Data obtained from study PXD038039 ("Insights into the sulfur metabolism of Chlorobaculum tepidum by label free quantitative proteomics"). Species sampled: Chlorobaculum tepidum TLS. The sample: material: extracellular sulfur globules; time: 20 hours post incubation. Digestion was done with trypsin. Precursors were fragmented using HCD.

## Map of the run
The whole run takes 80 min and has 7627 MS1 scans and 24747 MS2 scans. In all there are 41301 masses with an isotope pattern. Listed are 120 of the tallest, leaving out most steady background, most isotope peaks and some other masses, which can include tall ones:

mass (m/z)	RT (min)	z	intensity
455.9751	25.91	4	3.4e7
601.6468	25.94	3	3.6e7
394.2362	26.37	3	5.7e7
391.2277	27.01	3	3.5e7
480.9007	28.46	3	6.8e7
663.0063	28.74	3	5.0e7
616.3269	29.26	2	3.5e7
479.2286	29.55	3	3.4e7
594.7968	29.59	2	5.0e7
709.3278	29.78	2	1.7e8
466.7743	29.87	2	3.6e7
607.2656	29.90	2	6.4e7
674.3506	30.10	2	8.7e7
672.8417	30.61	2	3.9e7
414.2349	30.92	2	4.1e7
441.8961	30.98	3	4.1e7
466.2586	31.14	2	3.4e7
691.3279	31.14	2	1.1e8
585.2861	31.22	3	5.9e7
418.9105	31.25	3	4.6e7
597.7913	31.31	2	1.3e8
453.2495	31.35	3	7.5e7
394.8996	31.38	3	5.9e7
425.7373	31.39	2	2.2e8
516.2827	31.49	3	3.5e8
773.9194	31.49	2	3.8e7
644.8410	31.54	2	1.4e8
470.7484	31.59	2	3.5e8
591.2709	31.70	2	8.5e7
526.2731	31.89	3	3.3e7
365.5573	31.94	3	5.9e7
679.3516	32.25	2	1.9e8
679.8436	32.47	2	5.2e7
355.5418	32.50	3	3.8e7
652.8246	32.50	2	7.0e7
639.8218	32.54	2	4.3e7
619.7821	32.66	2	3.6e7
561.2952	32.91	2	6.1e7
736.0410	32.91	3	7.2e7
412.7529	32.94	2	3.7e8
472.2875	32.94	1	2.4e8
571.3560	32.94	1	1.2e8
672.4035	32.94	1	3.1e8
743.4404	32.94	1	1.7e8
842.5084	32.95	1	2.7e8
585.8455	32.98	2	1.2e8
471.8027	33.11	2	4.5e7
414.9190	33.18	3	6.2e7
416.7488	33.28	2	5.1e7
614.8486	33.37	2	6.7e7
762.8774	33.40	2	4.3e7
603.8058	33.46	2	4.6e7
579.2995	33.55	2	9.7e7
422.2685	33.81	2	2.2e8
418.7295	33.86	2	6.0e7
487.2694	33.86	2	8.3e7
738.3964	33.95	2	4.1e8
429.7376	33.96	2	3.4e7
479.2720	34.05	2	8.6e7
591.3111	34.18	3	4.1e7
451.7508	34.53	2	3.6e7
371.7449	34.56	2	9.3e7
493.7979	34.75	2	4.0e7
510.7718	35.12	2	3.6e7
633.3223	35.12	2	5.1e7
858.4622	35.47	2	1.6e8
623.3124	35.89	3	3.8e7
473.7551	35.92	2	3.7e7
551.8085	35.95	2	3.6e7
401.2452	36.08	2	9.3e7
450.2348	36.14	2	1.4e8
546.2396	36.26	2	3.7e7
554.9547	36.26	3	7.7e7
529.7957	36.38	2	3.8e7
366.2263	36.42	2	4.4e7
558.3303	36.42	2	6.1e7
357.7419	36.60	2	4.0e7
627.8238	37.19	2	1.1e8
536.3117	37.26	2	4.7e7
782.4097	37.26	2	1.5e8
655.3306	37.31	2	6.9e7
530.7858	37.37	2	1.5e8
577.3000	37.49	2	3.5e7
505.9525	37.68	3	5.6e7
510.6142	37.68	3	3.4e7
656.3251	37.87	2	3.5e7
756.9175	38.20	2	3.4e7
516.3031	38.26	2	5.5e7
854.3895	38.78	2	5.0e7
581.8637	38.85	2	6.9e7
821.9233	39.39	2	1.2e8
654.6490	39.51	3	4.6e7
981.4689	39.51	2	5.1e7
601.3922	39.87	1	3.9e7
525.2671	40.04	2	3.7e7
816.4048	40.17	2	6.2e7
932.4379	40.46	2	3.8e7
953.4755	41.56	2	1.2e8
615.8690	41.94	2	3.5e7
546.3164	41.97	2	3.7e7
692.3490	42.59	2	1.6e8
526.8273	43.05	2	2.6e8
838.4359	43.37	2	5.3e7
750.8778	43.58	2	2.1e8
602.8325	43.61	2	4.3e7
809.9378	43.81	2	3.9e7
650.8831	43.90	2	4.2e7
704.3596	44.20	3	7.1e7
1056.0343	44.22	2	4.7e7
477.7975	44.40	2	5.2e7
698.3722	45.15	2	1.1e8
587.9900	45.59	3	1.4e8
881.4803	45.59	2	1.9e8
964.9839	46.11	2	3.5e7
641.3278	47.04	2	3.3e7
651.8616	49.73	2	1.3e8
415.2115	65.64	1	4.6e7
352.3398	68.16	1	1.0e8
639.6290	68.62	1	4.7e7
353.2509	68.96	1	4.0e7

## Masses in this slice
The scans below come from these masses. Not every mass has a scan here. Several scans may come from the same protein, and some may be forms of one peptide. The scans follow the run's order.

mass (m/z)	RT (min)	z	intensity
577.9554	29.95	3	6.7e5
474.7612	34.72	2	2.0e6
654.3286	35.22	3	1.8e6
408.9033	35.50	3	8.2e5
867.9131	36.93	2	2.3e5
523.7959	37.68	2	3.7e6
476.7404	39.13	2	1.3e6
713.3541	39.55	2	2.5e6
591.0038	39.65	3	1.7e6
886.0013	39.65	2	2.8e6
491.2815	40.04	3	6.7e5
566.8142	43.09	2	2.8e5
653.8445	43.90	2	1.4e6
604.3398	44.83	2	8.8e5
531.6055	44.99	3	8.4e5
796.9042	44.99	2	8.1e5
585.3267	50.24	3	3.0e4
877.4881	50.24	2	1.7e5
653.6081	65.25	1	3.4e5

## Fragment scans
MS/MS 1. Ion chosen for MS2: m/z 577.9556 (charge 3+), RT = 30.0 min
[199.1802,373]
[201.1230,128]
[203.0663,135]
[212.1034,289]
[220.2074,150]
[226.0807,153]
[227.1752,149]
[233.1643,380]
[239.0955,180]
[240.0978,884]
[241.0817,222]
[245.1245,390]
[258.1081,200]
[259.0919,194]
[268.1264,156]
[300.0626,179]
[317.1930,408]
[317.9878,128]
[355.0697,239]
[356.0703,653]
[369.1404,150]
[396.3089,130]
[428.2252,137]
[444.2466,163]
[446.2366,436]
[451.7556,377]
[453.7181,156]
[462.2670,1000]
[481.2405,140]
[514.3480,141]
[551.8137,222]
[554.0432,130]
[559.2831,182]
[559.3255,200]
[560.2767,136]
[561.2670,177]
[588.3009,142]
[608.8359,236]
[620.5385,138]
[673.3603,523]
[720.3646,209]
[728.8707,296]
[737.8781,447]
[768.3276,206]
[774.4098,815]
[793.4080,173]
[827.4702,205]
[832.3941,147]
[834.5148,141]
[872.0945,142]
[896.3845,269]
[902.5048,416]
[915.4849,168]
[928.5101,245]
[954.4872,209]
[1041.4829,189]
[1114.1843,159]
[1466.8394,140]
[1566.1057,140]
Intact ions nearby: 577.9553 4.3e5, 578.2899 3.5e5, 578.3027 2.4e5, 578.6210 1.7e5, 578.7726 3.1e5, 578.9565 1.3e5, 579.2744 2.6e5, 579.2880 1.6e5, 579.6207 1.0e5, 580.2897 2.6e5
Putative IDs:
1) EQEENSLKTNLEAAR - 99%
Marked peaks:
SL internal: 201.1230
b2-H2O: 240.0978
b2-NH3: 241.0817
b2: 258.1081
EE internal: 259.0919
y3: 317.1930
b3-H2O: 369.1404
y4-H2O: 428.2252
y4: 446.2366
y8++: 451.7556
y10++: 551.8137
y11++: 608.8359
y6: 673.3603
y13-H2O++: 728.8707
y13++: 737.8781
y7: 774.4098
y8: 902.5048
b9-H2O: 1041.4829

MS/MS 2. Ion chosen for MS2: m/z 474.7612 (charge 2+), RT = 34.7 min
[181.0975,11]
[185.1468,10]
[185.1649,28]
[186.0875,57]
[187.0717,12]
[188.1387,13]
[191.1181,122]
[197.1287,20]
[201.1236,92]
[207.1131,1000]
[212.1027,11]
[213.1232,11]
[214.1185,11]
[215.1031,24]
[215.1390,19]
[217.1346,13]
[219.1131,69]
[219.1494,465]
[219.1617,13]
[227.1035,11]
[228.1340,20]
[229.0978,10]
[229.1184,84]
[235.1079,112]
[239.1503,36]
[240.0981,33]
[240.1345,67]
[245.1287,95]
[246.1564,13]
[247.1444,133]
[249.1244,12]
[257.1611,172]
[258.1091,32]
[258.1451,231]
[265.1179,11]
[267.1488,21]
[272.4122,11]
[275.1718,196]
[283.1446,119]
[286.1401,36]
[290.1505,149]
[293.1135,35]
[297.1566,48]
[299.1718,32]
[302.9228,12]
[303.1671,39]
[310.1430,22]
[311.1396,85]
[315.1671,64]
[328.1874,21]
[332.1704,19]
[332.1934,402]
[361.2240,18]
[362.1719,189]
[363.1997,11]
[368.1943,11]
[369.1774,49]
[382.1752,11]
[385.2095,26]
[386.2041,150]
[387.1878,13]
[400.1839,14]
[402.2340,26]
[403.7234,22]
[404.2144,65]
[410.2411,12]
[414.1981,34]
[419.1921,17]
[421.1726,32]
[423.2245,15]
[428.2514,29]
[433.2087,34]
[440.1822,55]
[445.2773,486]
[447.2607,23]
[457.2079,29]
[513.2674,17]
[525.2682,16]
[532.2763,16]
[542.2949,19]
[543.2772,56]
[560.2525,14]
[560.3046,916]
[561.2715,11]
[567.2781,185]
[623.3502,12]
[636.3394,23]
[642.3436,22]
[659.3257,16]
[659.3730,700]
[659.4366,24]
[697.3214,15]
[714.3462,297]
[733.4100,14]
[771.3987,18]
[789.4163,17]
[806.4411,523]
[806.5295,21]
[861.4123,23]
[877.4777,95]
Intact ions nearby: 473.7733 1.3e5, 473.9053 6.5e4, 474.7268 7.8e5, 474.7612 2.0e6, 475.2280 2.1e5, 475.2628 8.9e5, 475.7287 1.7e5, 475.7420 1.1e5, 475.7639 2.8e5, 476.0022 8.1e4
Putative IDs:
1) AAFVDIGQK - 99%
Marked peaks:
GQ internal: 186.0875
AF-CO internal: 191.1181
DI-CO internal: 201.1236
VD internal: 215.1031
AF internal: 219.1131
FV-CO internal: 219.1494
DI internal: 229.1184
FV internal: 247.1444
y2-H2O: 257.1611
y2-NH3: 258.1451
y2: 275.1718
DIG internal: 286.1401
b3: 290.1505
IGQ internal: 299.1718
y3-NH3: 315.1671
VDI internal: 328.1874
y3: 332.1934
FVD internal: 362.1719
VDIG internal: 385.2095
y7++: 403.7234
DIGQ internal: 414.1981
y4-NH3: 428.2514
AFVD internal: 433.2087
y4: 445.2773
y5-H2O: 542.2949
y5-NH3: 543.2772
y5: 560.3046
y6-NH3: 642.3436
y6: 659.3730
y7-NH3: 789.4163
y7: 806.4411
y8: 877.4777

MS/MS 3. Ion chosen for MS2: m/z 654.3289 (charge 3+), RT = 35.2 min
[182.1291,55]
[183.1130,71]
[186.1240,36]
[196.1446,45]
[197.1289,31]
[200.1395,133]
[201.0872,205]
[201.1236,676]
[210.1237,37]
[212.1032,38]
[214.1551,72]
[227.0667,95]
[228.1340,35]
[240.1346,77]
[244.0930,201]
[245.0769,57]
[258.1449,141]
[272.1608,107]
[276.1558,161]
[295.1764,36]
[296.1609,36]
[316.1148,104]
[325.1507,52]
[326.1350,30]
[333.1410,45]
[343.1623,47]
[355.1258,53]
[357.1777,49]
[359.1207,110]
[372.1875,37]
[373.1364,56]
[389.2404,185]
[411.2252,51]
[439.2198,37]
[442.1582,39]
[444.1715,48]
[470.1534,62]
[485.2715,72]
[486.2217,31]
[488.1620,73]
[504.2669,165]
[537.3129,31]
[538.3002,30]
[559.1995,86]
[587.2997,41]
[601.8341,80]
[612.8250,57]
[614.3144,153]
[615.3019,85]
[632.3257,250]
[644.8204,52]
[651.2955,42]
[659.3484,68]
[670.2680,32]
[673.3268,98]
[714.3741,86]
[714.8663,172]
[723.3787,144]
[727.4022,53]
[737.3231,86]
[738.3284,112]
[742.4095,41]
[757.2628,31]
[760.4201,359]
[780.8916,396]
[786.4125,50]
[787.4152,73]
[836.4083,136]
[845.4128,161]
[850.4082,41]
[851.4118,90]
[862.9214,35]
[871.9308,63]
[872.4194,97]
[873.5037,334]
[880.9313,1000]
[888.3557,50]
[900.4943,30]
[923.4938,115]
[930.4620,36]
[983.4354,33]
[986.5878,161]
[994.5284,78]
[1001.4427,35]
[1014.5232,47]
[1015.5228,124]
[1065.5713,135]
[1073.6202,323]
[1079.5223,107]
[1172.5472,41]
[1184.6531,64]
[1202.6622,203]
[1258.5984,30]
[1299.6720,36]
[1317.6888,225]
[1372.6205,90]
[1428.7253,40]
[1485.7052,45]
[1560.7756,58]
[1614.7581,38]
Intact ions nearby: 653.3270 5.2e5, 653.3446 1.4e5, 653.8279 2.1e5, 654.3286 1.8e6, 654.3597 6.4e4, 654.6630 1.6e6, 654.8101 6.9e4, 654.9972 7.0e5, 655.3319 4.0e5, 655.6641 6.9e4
Putative IDs:
1) TVAEDQDESLLKQDLEK - 99%
Marked peaks:
b2-H2O: 183.1130
AE internal: 201.0872
b2: 201.1236
ED-H2O internal: 227.0667
DQ internal: 244.0930
ED internal: 245.0769
y2-H2O: 258.1449
b3: 272.1608
y2: 276.1558
AED internal: 316.1148
EDQ-H2O internal: 355.1258
QDL internal: 357.1777
DQD internal: 359.1207
KQD internal: 372.1875
EDQ internal: 373.1364
y3: 389.2404
AEDQ internal: 444.1715
LKQD internal: 485.2715
QDLE internal: 486.2217
EDQD internal: 488.1620
y4: 504.2669
y9++: 537.3129
y10++: 601.8341
y5-H2O: 614.3144
y5-NH3: 615.3019
y5: 632.3257
y11++: 659.3484
y12-H2O++: 714.3741
y12-NH3++: 714.8663
y12++: 723.3787
y6-H2O: 742.4095
y6: 760.4201
y13++: 780.8916
y14-H2O++: 836.4083
y14++: 845.4128
y15-H2O++: 871.9308
y15-NH3++: 872.4194
y7: 873.5037
y15++: 880.9313
b8: 888.3557
y16++: 930.4620
y8: 986.5878
y9: 1073.6202
y10-H2O: 1184.6531
y10: 1202.6622
y11-H2O: 1299.6720
y11: 1317.6888
y12-NH3: 1428.7253
y13: 1560.7756

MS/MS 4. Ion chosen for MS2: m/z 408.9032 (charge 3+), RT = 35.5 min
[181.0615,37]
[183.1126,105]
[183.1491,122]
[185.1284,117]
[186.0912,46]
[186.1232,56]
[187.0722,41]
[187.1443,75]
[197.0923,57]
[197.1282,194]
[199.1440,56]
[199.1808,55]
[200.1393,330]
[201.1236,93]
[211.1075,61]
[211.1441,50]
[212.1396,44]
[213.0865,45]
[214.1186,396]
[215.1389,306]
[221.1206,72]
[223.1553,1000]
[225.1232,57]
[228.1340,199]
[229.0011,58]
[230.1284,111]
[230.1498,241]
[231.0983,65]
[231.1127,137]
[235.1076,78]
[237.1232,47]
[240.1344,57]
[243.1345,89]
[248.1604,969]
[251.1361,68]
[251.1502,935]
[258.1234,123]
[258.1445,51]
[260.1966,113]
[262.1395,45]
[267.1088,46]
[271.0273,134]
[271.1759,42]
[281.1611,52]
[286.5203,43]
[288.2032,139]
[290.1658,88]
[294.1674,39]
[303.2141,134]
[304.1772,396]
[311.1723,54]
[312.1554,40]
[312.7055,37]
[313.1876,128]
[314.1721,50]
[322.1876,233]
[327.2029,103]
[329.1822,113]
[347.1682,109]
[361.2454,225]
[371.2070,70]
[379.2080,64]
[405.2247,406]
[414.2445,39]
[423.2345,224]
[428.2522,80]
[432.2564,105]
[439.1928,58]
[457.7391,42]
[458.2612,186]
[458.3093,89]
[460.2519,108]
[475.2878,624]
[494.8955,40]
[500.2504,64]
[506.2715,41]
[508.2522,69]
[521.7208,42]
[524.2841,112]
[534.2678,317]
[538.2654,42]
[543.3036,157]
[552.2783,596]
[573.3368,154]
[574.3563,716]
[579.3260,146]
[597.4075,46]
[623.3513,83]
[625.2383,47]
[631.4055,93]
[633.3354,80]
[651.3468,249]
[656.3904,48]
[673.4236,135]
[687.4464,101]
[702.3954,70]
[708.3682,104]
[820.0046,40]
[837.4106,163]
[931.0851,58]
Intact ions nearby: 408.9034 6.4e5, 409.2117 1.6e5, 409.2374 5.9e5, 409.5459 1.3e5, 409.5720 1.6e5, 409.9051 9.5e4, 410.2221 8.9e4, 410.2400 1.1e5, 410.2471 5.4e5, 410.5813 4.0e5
Putative IDs:
1) HIATEVVNITK - 99%
Marked peaks:
IA internal: 185.1284
VN-CO internal: 186.1232
IT-CO internal: 187.1443
IT-H2O internal: 197.1282
VV internal: 199.1440
NI-CO internal: 200.1393
TE-H2O internal: 213.0865
VN internal: 214.1186
IT internal: 215.1389
a2: 223.1553
NI internal: 228.1340
y2-H2O: 230.1498
TE internal: 231.0983
y2: 248.1604
b2: 251.1502
b3-H2O: 304.1772
NIT-H2O internal: 311.1723
VVN internal: 313.1876
b3: 322.1876
VNI internal: 327.2029
NIT internal: 329.1822
y3: 361.2454
b4-H2O: 405.2247
b4: 423.2345
VNIT internal: 428.2522
y4-NH3: 458.2612
y4: 475.2878
a5: 524.2841
b5-H2O: 534.2678
b5: 552.2783
y5: 574.3563
a6: 623.3513
b6-H2O: 633.3354
b6: 651.3468
y6: 673.4236
Apparently also in the isolation window: QFIEEFEKR, charge 3, m/z 409.21; its peaks: y2 303.2141, y3 432.2564, y4 579.3260, y5 708.3682, y6 837.4106

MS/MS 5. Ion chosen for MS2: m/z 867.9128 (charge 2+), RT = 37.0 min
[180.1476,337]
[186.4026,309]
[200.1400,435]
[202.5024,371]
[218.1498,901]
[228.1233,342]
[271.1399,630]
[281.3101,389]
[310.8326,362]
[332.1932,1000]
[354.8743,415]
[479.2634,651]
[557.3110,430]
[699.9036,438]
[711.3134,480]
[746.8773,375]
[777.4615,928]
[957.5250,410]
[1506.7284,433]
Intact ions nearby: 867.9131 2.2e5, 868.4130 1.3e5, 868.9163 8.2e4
Putative IDs: no confident match

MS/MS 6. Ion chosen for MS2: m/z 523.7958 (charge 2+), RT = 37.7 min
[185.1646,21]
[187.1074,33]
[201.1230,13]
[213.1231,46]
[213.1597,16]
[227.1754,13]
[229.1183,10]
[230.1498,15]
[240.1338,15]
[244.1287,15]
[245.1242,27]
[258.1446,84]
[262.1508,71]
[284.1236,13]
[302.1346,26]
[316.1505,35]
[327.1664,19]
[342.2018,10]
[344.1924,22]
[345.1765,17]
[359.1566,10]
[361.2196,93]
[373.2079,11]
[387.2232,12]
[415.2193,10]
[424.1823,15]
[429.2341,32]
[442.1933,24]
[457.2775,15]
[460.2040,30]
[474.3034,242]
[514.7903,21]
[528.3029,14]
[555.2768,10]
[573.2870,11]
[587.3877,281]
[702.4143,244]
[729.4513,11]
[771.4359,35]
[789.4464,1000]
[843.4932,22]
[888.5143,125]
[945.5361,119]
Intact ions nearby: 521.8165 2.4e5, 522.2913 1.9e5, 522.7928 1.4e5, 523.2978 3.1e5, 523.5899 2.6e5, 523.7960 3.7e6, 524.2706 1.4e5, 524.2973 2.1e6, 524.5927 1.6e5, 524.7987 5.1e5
Putative IDs:
1) TGVSDILVSR - 99%
Marked peaks:
LV-CO internal: 185.1646
VS internal: 187.1074
DI-CO internal: 201.1230
LV internal: 213.1597
IL internal: 227.1754
DI internal: 229.1183
a3: 230.1498
b3-H2O: 240.1338
GVS internal: 244.1287
y2-NH3: 245.1242
b3: 258.1446
y2: 262.1508
VSD-H2O internal: 284.1236
VSD internal: 302.1346
SDI internal: 316.1505
b4-H2O: 327.1664
DIL internal: 342.2018
y3-NH3: 344.1924
b4: 345.1765
GVSD internal: 359.1566
y3: 361.2196
VSDI internal: 415.2193
SDIL internal: 429.2341
b5-H2O: 442.1933
y4-NH3: 457.2775
b5: 460.2040
y4: 474.3034
precursor-H2O++: 514.7903
b6-H2O: 555.2768
b6: 573.2870
y5: 587.3877
y6: 702.4143
y7-H2O: 771.4359
y7: 789.4464
y8: 888.5143
y9: 945.5361

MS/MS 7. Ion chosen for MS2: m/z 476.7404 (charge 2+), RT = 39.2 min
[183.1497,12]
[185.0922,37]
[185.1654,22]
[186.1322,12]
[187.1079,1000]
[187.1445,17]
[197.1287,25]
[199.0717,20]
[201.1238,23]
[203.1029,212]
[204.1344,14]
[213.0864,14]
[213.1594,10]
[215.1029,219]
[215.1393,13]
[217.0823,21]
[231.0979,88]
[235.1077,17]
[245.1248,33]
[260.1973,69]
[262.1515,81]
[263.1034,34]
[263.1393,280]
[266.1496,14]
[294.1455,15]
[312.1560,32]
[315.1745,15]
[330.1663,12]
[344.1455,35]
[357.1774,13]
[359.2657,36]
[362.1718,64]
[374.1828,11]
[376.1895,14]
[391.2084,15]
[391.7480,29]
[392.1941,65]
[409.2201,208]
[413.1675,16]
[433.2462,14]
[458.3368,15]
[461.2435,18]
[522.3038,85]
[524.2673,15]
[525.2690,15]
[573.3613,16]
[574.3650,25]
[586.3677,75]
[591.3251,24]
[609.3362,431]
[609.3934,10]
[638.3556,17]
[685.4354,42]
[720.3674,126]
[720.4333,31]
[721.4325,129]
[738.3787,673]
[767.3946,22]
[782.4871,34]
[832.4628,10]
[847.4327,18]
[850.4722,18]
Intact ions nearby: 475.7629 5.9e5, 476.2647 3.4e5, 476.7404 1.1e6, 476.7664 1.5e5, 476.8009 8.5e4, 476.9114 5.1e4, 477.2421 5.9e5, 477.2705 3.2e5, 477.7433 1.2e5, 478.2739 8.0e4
Putative IDs:
1) DVESIFSR - 99%
Marked peaks:
a2: 187.1079
ES-H2O internal: 199.0717
SI internal: 201.1238
b2: 215.1029
ES internal: 217.0823
FS internal: 235.1077
y2-NH3: 245.1248
y2: 262.1515
ESI-H2O internal: 312.1560
ESI internal: 330.1663
b3: 344.1455
y3-H2O: 391.2084
y3-NH3: 392.1941
y3: 409.2201
b4-H2O: 413.1675
y4: 522.3038
y5-H2O: 591.3251
y5: 609.3362
y6-H2O: 720.3674
y6: 738.3787
Apparently also in the isolation window: TEFDVVLK, charge 2, m/z 475.76; its peaks: b2 231.0979, y2 260.1973, y3 359.2657, y4 458.3368, y5 573.3613, y6 720.4333

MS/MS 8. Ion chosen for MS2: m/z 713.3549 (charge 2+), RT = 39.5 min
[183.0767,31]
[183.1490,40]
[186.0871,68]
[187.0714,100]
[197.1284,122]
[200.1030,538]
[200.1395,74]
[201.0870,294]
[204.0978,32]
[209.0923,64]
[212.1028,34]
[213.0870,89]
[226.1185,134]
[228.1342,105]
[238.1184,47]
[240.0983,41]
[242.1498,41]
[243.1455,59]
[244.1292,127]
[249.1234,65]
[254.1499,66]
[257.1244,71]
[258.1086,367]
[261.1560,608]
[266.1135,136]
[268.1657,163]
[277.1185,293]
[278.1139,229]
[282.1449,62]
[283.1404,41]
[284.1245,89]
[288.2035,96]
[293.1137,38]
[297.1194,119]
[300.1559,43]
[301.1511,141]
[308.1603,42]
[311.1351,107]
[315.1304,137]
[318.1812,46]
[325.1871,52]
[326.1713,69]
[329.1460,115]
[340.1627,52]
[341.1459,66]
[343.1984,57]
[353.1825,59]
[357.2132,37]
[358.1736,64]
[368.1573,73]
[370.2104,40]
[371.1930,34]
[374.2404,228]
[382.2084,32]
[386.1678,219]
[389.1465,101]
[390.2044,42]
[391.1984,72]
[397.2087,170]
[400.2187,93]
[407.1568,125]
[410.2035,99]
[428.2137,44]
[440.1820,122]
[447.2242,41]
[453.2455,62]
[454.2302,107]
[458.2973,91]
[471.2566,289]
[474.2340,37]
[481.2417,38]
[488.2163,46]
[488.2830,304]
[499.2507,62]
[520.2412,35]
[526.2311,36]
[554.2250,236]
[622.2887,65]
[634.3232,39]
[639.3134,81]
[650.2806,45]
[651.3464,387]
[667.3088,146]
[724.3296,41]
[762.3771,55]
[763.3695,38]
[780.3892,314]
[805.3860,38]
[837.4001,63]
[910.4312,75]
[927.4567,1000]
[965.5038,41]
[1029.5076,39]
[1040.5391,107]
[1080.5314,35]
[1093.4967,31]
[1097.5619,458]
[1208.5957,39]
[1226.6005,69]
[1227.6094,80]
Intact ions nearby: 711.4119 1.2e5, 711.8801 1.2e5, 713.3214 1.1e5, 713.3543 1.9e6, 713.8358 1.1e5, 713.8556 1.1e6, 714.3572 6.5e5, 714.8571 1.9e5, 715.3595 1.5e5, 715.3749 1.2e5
Putative IDs:
1) AGAEGIFEYNINK - 99%
Marked peaks:
AE-H2O internal: 183.0767
EG internal: 187.0714
b3: 200.1030
NI-CO internal: 200.1395
AE internal: 201.0870
NI internal: 228.1342
GAE-H2O internal: 240.0983
y2-H2O: 243.1455
y2-NH3: 244.1292
FE-CO internal: 249.1234
GAE internal: 258.1086
y2: 261.1560
FE internal: 277.1185
YN internal: 278.1139
EGI-H2O internal: 282.1449
EY internal: 293.1137
EGI internal: 300.1559
a4: 301.1511
b4-H2O: 311.1351
GAEG internal: 315.1304
GIF internal: 318.1812
b4: 329.1460
y3-NH3: 357.2132
a5: 358.1736
b5-H2O: 368.1573
AEGI internal: 371.1930
y3: 374.2404
b5: 386.1678
EYN-H2O internal: 389.1465
IFE internal: 390.2044
YNI internal: 391.1984
EYN internal: 407.1568
FEY internal: 440.1820
EGIF internal: 447.2242
y4-NH3: 471.2566
b6-H2O: 481.2417
y4: 488.2830
b6: 499.2507
EYNI internal: 520.2412
FEYN internal: 554.2250
y5-NH3: 634.3232
y5: 651.3464
y6-H2O: 762.3771
y6-NH3: 763.3695
y6: 780.3892
y7-NH3: 910.4312
y7: 927.4567
y8: 1040.5391
y9-NH3: 1080.5314
y9: 1097.5619
y10-H2O: 1208.5957
y10: 1226.6005
y10 iso1: 1227.6094

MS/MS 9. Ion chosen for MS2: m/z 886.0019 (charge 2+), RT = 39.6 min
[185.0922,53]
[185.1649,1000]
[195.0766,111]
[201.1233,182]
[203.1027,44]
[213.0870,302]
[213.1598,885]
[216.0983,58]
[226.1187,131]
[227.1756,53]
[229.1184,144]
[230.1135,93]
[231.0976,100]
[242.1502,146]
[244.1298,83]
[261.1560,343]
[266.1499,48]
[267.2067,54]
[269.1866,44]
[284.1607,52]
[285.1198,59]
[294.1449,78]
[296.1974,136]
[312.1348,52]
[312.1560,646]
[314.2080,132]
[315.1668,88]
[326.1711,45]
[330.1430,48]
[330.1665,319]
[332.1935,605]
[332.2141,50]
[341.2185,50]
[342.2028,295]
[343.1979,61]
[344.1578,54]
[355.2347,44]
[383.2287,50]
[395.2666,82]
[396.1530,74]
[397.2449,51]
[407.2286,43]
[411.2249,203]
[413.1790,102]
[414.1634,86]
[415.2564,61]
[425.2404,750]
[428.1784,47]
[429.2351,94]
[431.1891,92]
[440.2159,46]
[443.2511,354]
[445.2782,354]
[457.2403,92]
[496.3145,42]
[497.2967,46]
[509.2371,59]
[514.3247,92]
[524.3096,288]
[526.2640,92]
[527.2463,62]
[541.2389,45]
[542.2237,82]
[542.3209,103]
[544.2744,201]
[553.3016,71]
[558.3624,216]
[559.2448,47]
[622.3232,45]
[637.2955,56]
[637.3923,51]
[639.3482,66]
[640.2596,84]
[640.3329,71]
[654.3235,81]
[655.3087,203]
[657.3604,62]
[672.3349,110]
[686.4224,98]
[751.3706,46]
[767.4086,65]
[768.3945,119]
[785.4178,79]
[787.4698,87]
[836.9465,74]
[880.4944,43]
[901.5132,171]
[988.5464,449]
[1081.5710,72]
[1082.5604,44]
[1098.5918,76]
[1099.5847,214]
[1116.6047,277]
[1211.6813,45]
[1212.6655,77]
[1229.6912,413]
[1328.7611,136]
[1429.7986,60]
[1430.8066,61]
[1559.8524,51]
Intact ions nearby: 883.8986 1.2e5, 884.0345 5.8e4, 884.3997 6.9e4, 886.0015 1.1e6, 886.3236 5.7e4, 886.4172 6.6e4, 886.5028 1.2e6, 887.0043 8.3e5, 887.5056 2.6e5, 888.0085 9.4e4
Putative IDs:
1) IVETVLQSNTQLIANK - 99%
Marked peaks:
a2: 185.1649
TV internal: 201.1233
ET-CO internal: 203.1027
ET-H2O internal: 213.0870
b2: 213.1598
QS internal: 216.0983
LI internal: 227.1756
VE internal: 229.1184
TQ internal: 230.1135
ET internal: 231.0976
LQ internal: 242.1502
y2-NH3: 244.1298
y2: 261.1560
VET-H2O internal: 312.1560
a3: 314.2080
y3-NH3: 315.1668
QSN internal: 330.1430
VET internal: 330.1665
y3: 332.1935
VLQ internal: 341.2185
b3: 342.2028
TQL internal: 343.1979
NTQ internal: 344.1578
QLI internal: 355.2347
a4: 415.2564
b4-H2O: 425.2404
VETV internal: 429.2351
QSNT internal: 431.1891
b4: 443.2511
y4: 445.2782
NTQL internal: 457.2403
a5: 514.3247
b5-H2O: 524.3096
b5: 542.3209
y5: 558.3624
b6-H2O: 637.3923
y6: 686.4224
y7: 787.4698
y8: 901.5132
y9: 988.5464
y10-H2O: 1098.5918
y10-NH3: 1099.5847
y10: 1116.6047
y11-H2O: 1211.6813
y11-NH3: 1212.6655
y11: 1229.6912
y12: 1328.7611
y13: 1429.7986
y13 iso1: 1430.8066

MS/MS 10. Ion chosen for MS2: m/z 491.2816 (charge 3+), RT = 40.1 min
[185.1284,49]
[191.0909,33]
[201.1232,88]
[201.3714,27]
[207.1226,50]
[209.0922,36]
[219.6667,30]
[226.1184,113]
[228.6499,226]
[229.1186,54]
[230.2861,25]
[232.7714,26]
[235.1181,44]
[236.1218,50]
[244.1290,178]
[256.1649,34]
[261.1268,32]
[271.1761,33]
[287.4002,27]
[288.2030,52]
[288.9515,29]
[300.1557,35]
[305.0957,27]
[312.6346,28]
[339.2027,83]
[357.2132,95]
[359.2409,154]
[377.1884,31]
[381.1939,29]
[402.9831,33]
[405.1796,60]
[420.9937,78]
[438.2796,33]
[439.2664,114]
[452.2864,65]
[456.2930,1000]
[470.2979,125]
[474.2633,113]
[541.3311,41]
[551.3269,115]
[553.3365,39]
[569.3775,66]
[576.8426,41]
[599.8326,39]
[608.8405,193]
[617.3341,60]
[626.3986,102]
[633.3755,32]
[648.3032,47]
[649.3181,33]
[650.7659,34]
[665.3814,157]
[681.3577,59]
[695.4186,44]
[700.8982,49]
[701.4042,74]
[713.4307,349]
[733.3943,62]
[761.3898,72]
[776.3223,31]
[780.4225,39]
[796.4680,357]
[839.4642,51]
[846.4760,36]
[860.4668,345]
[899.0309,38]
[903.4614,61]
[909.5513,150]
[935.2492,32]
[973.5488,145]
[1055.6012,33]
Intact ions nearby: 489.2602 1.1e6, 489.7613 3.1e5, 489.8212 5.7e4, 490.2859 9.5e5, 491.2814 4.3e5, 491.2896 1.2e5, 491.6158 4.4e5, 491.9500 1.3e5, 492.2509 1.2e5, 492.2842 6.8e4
Putative IDs:
1) AALDKIM[+15.9949]SGIPALR - 99%
Marked peaks:
AL internal: 185.1284
LD-CO internal: 201.1232
y4++: 228.6499
LD internal: 229.1186
DK internal: 244.1290
b3: 256.1649
IM[+15.9949] internal: 261.1268
y2-NH3: 271.1761
y2: 288.2030
ALD internal: 300.1557
GIPA internal: 339.2027
LDK internal: 357.2132
y3: 359.2409
IM[+15.9949]SG internal: 405.1796
y4-H2O: 438.2796
y4-NH3: 439.2664
y4: 456.2930
LDKI internal: 470.2979
y10++: 551.3269
y5: 569.3775
y11-CH4SO++: 576.8426
y11-H2O++: 599.8326
y11++: 608.8405
y6: 626.3986
y12++: 665.3814
y7-H2O: 695.4186
y13++: 700.8982
y13++ iso1: 701.4042
y7: 713.4307
y8-CH4SO: 796.4680
b9-CH4SO: 839.4642
y8: 860.4668
b9: 903.4614
y9-CH4SO: 909.5513
y9: 973.5488

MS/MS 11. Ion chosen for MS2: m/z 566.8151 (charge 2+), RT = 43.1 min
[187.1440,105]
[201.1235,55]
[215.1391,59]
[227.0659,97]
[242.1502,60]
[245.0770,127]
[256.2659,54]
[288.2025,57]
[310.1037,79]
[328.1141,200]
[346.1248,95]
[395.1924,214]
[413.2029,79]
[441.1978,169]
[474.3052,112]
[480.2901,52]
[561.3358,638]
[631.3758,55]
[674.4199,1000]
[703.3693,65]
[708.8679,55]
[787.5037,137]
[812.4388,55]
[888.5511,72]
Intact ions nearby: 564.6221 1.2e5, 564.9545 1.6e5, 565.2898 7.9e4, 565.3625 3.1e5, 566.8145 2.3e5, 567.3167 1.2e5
Putative IDs:
1) EDTIISSVLR - 99%
Marked peaks:
TI-CO internal: 187.1440
IS internal: 201.1235
TI internal: 215.1391
b2-H2O: 227.0659
b2: 245.0770
y2: 288.2025
b3-H2O: 328.1141
b3: 346.1248
b4-H2O: 441.1978
y4: 474.3052
y5: 561.3358
y6: 674.4199
y7: 787.5037
y8: 888.5511

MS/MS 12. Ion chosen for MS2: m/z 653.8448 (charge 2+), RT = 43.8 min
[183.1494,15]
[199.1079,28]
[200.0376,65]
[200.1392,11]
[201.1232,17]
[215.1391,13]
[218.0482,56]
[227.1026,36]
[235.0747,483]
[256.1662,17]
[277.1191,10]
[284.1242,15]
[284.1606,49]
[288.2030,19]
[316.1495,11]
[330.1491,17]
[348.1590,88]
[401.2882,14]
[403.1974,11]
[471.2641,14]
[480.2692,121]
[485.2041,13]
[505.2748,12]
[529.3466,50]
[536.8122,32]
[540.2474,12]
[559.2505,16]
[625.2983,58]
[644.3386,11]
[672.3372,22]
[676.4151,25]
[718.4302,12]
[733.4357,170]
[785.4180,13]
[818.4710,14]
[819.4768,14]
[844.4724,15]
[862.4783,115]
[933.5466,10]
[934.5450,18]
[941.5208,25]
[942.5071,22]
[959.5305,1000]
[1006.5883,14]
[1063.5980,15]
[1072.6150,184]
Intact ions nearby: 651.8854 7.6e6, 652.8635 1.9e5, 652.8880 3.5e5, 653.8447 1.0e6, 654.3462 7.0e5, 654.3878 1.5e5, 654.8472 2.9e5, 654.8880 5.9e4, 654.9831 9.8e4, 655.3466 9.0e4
Putative IDs:
1) SM[+15.9949]LPEGFGAIIR - 99%
Marked peaks:
PE-CO internal: 199.1079
PE internal: 227.1026
b2: 235.0747
PEG internal: 284.1242
b3-CH4SO: 284.1606
y2: 288.2030
b3-H2O: 330.1491
b3: 348.1590
y3: 401.2882
y9-H2O++: 471.2641
y9++: 480.2692
y5: 529.3466
y10++: 536.8122
PEGFGA internal: 559.2505
y6: 676.4151
y7: 733.4357
y8-H2O: 844.4724
y8: 862.4783
y9-H2O: 941.5208
y9-NH3: 942.5071
y9: 959.5305
y10: 1072.6150

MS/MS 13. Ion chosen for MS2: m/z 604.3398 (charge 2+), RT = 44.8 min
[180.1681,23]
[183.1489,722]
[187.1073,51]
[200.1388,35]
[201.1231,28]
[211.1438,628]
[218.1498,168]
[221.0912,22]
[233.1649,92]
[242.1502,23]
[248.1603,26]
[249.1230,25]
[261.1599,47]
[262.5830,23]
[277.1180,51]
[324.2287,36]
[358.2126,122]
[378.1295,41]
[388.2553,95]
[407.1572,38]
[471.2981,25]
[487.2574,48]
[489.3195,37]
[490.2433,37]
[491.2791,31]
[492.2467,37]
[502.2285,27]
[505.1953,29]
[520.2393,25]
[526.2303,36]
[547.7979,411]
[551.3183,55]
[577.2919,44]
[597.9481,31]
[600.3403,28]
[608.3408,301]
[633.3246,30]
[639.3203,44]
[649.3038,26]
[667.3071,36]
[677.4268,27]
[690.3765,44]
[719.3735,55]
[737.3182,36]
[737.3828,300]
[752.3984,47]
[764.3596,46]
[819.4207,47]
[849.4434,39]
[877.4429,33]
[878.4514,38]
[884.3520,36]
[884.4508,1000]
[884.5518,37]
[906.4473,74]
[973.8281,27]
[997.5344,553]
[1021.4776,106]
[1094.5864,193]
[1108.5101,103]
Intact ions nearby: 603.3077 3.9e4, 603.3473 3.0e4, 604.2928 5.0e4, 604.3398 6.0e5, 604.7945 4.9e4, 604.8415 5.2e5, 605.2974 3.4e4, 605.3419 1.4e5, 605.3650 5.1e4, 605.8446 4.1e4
Putative IDs:
1) LPLFEGYGIAK - 99%
Marked peaks:
a2: 183.1489
y2-H2O: 200.1388
y2-NH3: 201.1231
b2: 211.1438
y2: 218.1498
GY internal: 221.0912
LF-CO internal: 233.1649
GIA internal: 242.1502
FE-CO internal: 249.1230
LF internal: 261.1599
FE internal: 277.1180
b3: 324.2287
PLF internal: 358.2126
y4: 388.2553
EGYG internal: 407.1572
b4: 471.2981
PLFE internal: 487.2574
y10++: 547.7979
y5: 551.3183
b5: 600.3403
y6: 608.3408
y7-H2O: 719.3735
y7: 737.3828
b8: 877.4429
y8: 884.4508
y9: 997.5344
y10: 1094.5864

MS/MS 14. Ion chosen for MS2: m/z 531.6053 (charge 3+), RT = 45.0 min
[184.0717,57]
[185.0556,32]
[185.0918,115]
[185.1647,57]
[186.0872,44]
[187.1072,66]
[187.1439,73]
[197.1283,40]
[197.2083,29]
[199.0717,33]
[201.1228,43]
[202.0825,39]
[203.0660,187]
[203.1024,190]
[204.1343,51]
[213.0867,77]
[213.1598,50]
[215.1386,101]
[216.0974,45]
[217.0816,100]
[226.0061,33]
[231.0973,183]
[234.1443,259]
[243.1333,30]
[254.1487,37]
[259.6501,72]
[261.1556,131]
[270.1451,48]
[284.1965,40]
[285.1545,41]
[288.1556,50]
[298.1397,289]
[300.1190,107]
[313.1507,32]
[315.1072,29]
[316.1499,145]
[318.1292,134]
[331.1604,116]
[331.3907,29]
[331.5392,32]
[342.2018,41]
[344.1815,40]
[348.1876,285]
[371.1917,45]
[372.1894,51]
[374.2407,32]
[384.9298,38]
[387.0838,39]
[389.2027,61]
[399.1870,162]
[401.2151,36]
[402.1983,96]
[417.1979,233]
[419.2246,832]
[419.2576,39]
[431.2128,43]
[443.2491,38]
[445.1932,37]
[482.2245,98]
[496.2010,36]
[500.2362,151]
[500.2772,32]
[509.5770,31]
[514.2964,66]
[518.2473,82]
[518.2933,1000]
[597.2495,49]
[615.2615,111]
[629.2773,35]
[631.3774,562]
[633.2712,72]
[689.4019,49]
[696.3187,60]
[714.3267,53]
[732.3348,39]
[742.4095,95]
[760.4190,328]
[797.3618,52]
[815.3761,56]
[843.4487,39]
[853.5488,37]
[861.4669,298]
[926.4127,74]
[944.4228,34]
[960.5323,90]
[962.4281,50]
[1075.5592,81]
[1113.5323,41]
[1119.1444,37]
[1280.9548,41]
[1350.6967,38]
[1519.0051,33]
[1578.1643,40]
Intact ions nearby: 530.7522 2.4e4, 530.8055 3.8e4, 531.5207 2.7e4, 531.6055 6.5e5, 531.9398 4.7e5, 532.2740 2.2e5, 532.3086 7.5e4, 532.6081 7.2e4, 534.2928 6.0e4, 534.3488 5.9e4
Putative IDs:
1) DSLTTDVTEIVANSK - 99%
Marked peaks:
NS-H2O internal: 184.0717
b2-H2O: 185.0556
TT-H2O internal: 185.0918
IV-CO internal: 185.1647
AN internal: 186.0872
LT-CO internal: 187.1439
LT-H2O internal: 197.1283
TD-H2O internal: 199.0717
SL internal: 201.1228
NS internal: 202.0825
b2: 203.0660
TT internal: 203.1024
TE-H2O internal: 213.0867
IV internal: 213.1598
LT internal: 215.1386
TD internal: 217.0816
TE internal: 231.0973
y2: 234.1443
EI internal: 243.1333
y5++: 259.6501
IVA internal: 284.1965
VAN internal: 285.1545
a3: 288.1556
b3-H2O: 298.1397
TTD-H2O internal: 300.1190
b3: 316.1499
TTD internal: 318.1292
y3-NH3: 331.1604
EIV internal: 342.2018
TEI internal: 344.1815
y3: 348.1876
VANS internal: 372.1894
a4: 389.2027
b4-H2O: 399.1870
y4-H2O: 401.2151
y4-NH3: 402.1983
b4: 417.1979
y4: 419.2246
LTTD internal: 431.2128
VTEI internal: 443.2491
DVTE internal: 445.1932
b5-H2O: 500.2362
y5-H2O: 500.2772
b5: 518.2473
y5: 518.2933
b6-H2O: 615.2615
y6: 631.3774
b6: 633.2712
b7-H2O: 714.3267
b7: 732.3348
y7-H2O: 742.4095
y7: 760.4190
b8-H2O: 815.3761
y8-H2O: 843.4487
y8: 861.4669
b9-H2O: 944.4228
y9: 960.5323
b9: 962.4281
y10: 1075.5592

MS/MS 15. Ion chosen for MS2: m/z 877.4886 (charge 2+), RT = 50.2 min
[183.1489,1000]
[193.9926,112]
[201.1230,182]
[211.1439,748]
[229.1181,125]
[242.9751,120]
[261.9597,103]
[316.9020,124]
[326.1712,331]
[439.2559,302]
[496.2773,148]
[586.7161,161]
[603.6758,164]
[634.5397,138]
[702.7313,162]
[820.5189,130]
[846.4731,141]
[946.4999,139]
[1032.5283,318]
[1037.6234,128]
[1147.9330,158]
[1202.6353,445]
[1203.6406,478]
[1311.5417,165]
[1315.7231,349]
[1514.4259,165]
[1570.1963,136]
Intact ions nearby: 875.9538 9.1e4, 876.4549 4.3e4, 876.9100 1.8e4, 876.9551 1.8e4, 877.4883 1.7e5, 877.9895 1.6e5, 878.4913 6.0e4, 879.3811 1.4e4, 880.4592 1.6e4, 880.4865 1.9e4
Putative IDs:
1) DIPILGLSGNLDNATLK - 90%
Marked peaks:
a2: 201.1230
b2: 229.1181
b3: 326.1712
b4: 439.2559
y10: 1032.5283
y12: 1202.6353
y12 iso1: 1203.6406
y13: 1315.7231

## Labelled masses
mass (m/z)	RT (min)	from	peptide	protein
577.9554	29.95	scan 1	EQEENSLKTNLEAAR	cafA
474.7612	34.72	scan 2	AAFVDIGQK	cafA
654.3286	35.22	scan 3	TVAEDQDESLLKQDLEK	cafA
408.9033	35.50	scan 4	HIATEVVNITK	hisG
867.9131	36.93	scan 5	unassigned	-
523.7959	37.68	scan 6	TGVSDILVSR	CARDB domain-containing protein (Q8KEK2)
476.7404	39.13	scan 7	DVESIFSR	cafA
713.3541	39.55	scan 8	AGAEGIFEYNINK	hisG
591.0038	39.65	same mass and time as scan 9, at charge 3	IVETVLQSNTQLIANK	hisG
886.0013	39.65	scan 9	IVETVLQSNTQLIANK	hisG
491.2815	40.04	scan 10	AALDKIM[+15.9949]SGIPALR	hisG
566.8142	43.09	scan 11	EDTIISSVLR	cafA
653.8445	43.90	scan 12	SM[+15.9949]LPEGFGAIIR	cafA
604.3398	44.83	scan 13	LPLFEGYGIAK	cafA
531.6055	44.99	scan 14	DSLTTDVTEIVANSK	cafA
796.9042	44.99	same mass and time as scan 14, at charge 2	DSLTTDVTEIVANSK	cafA
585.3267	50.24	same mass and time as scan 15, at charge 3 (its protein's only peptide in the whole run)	DIPILGLSGNLDNATLK	histidine kinase (Q8KCQ5) (rests on one peptide)
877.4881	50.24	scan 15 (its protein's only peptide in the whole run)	DIPILGLSGNLDNATLK	histidine kinase (Q8KCQ5) (rests on one peptide)
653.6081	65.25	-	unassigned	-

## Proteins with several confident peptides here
- Scans 1, 2, 3, 7, 11, 12, 13 and 14: 8 peptides of Ribonuclease G (cafA, Q8KAA6). These scans cover residues 59-67, 218-246, 270-294, 322-340 and 373-387 of its 560 residues.
- Scans 4, 8, 9 and 10: 4 peptides of ATP phosphoribosyltransferase (hisG, Q8KB10). These scans cover residues 121-131, 178-193, 231-244 and 278-290 of its 293 residues.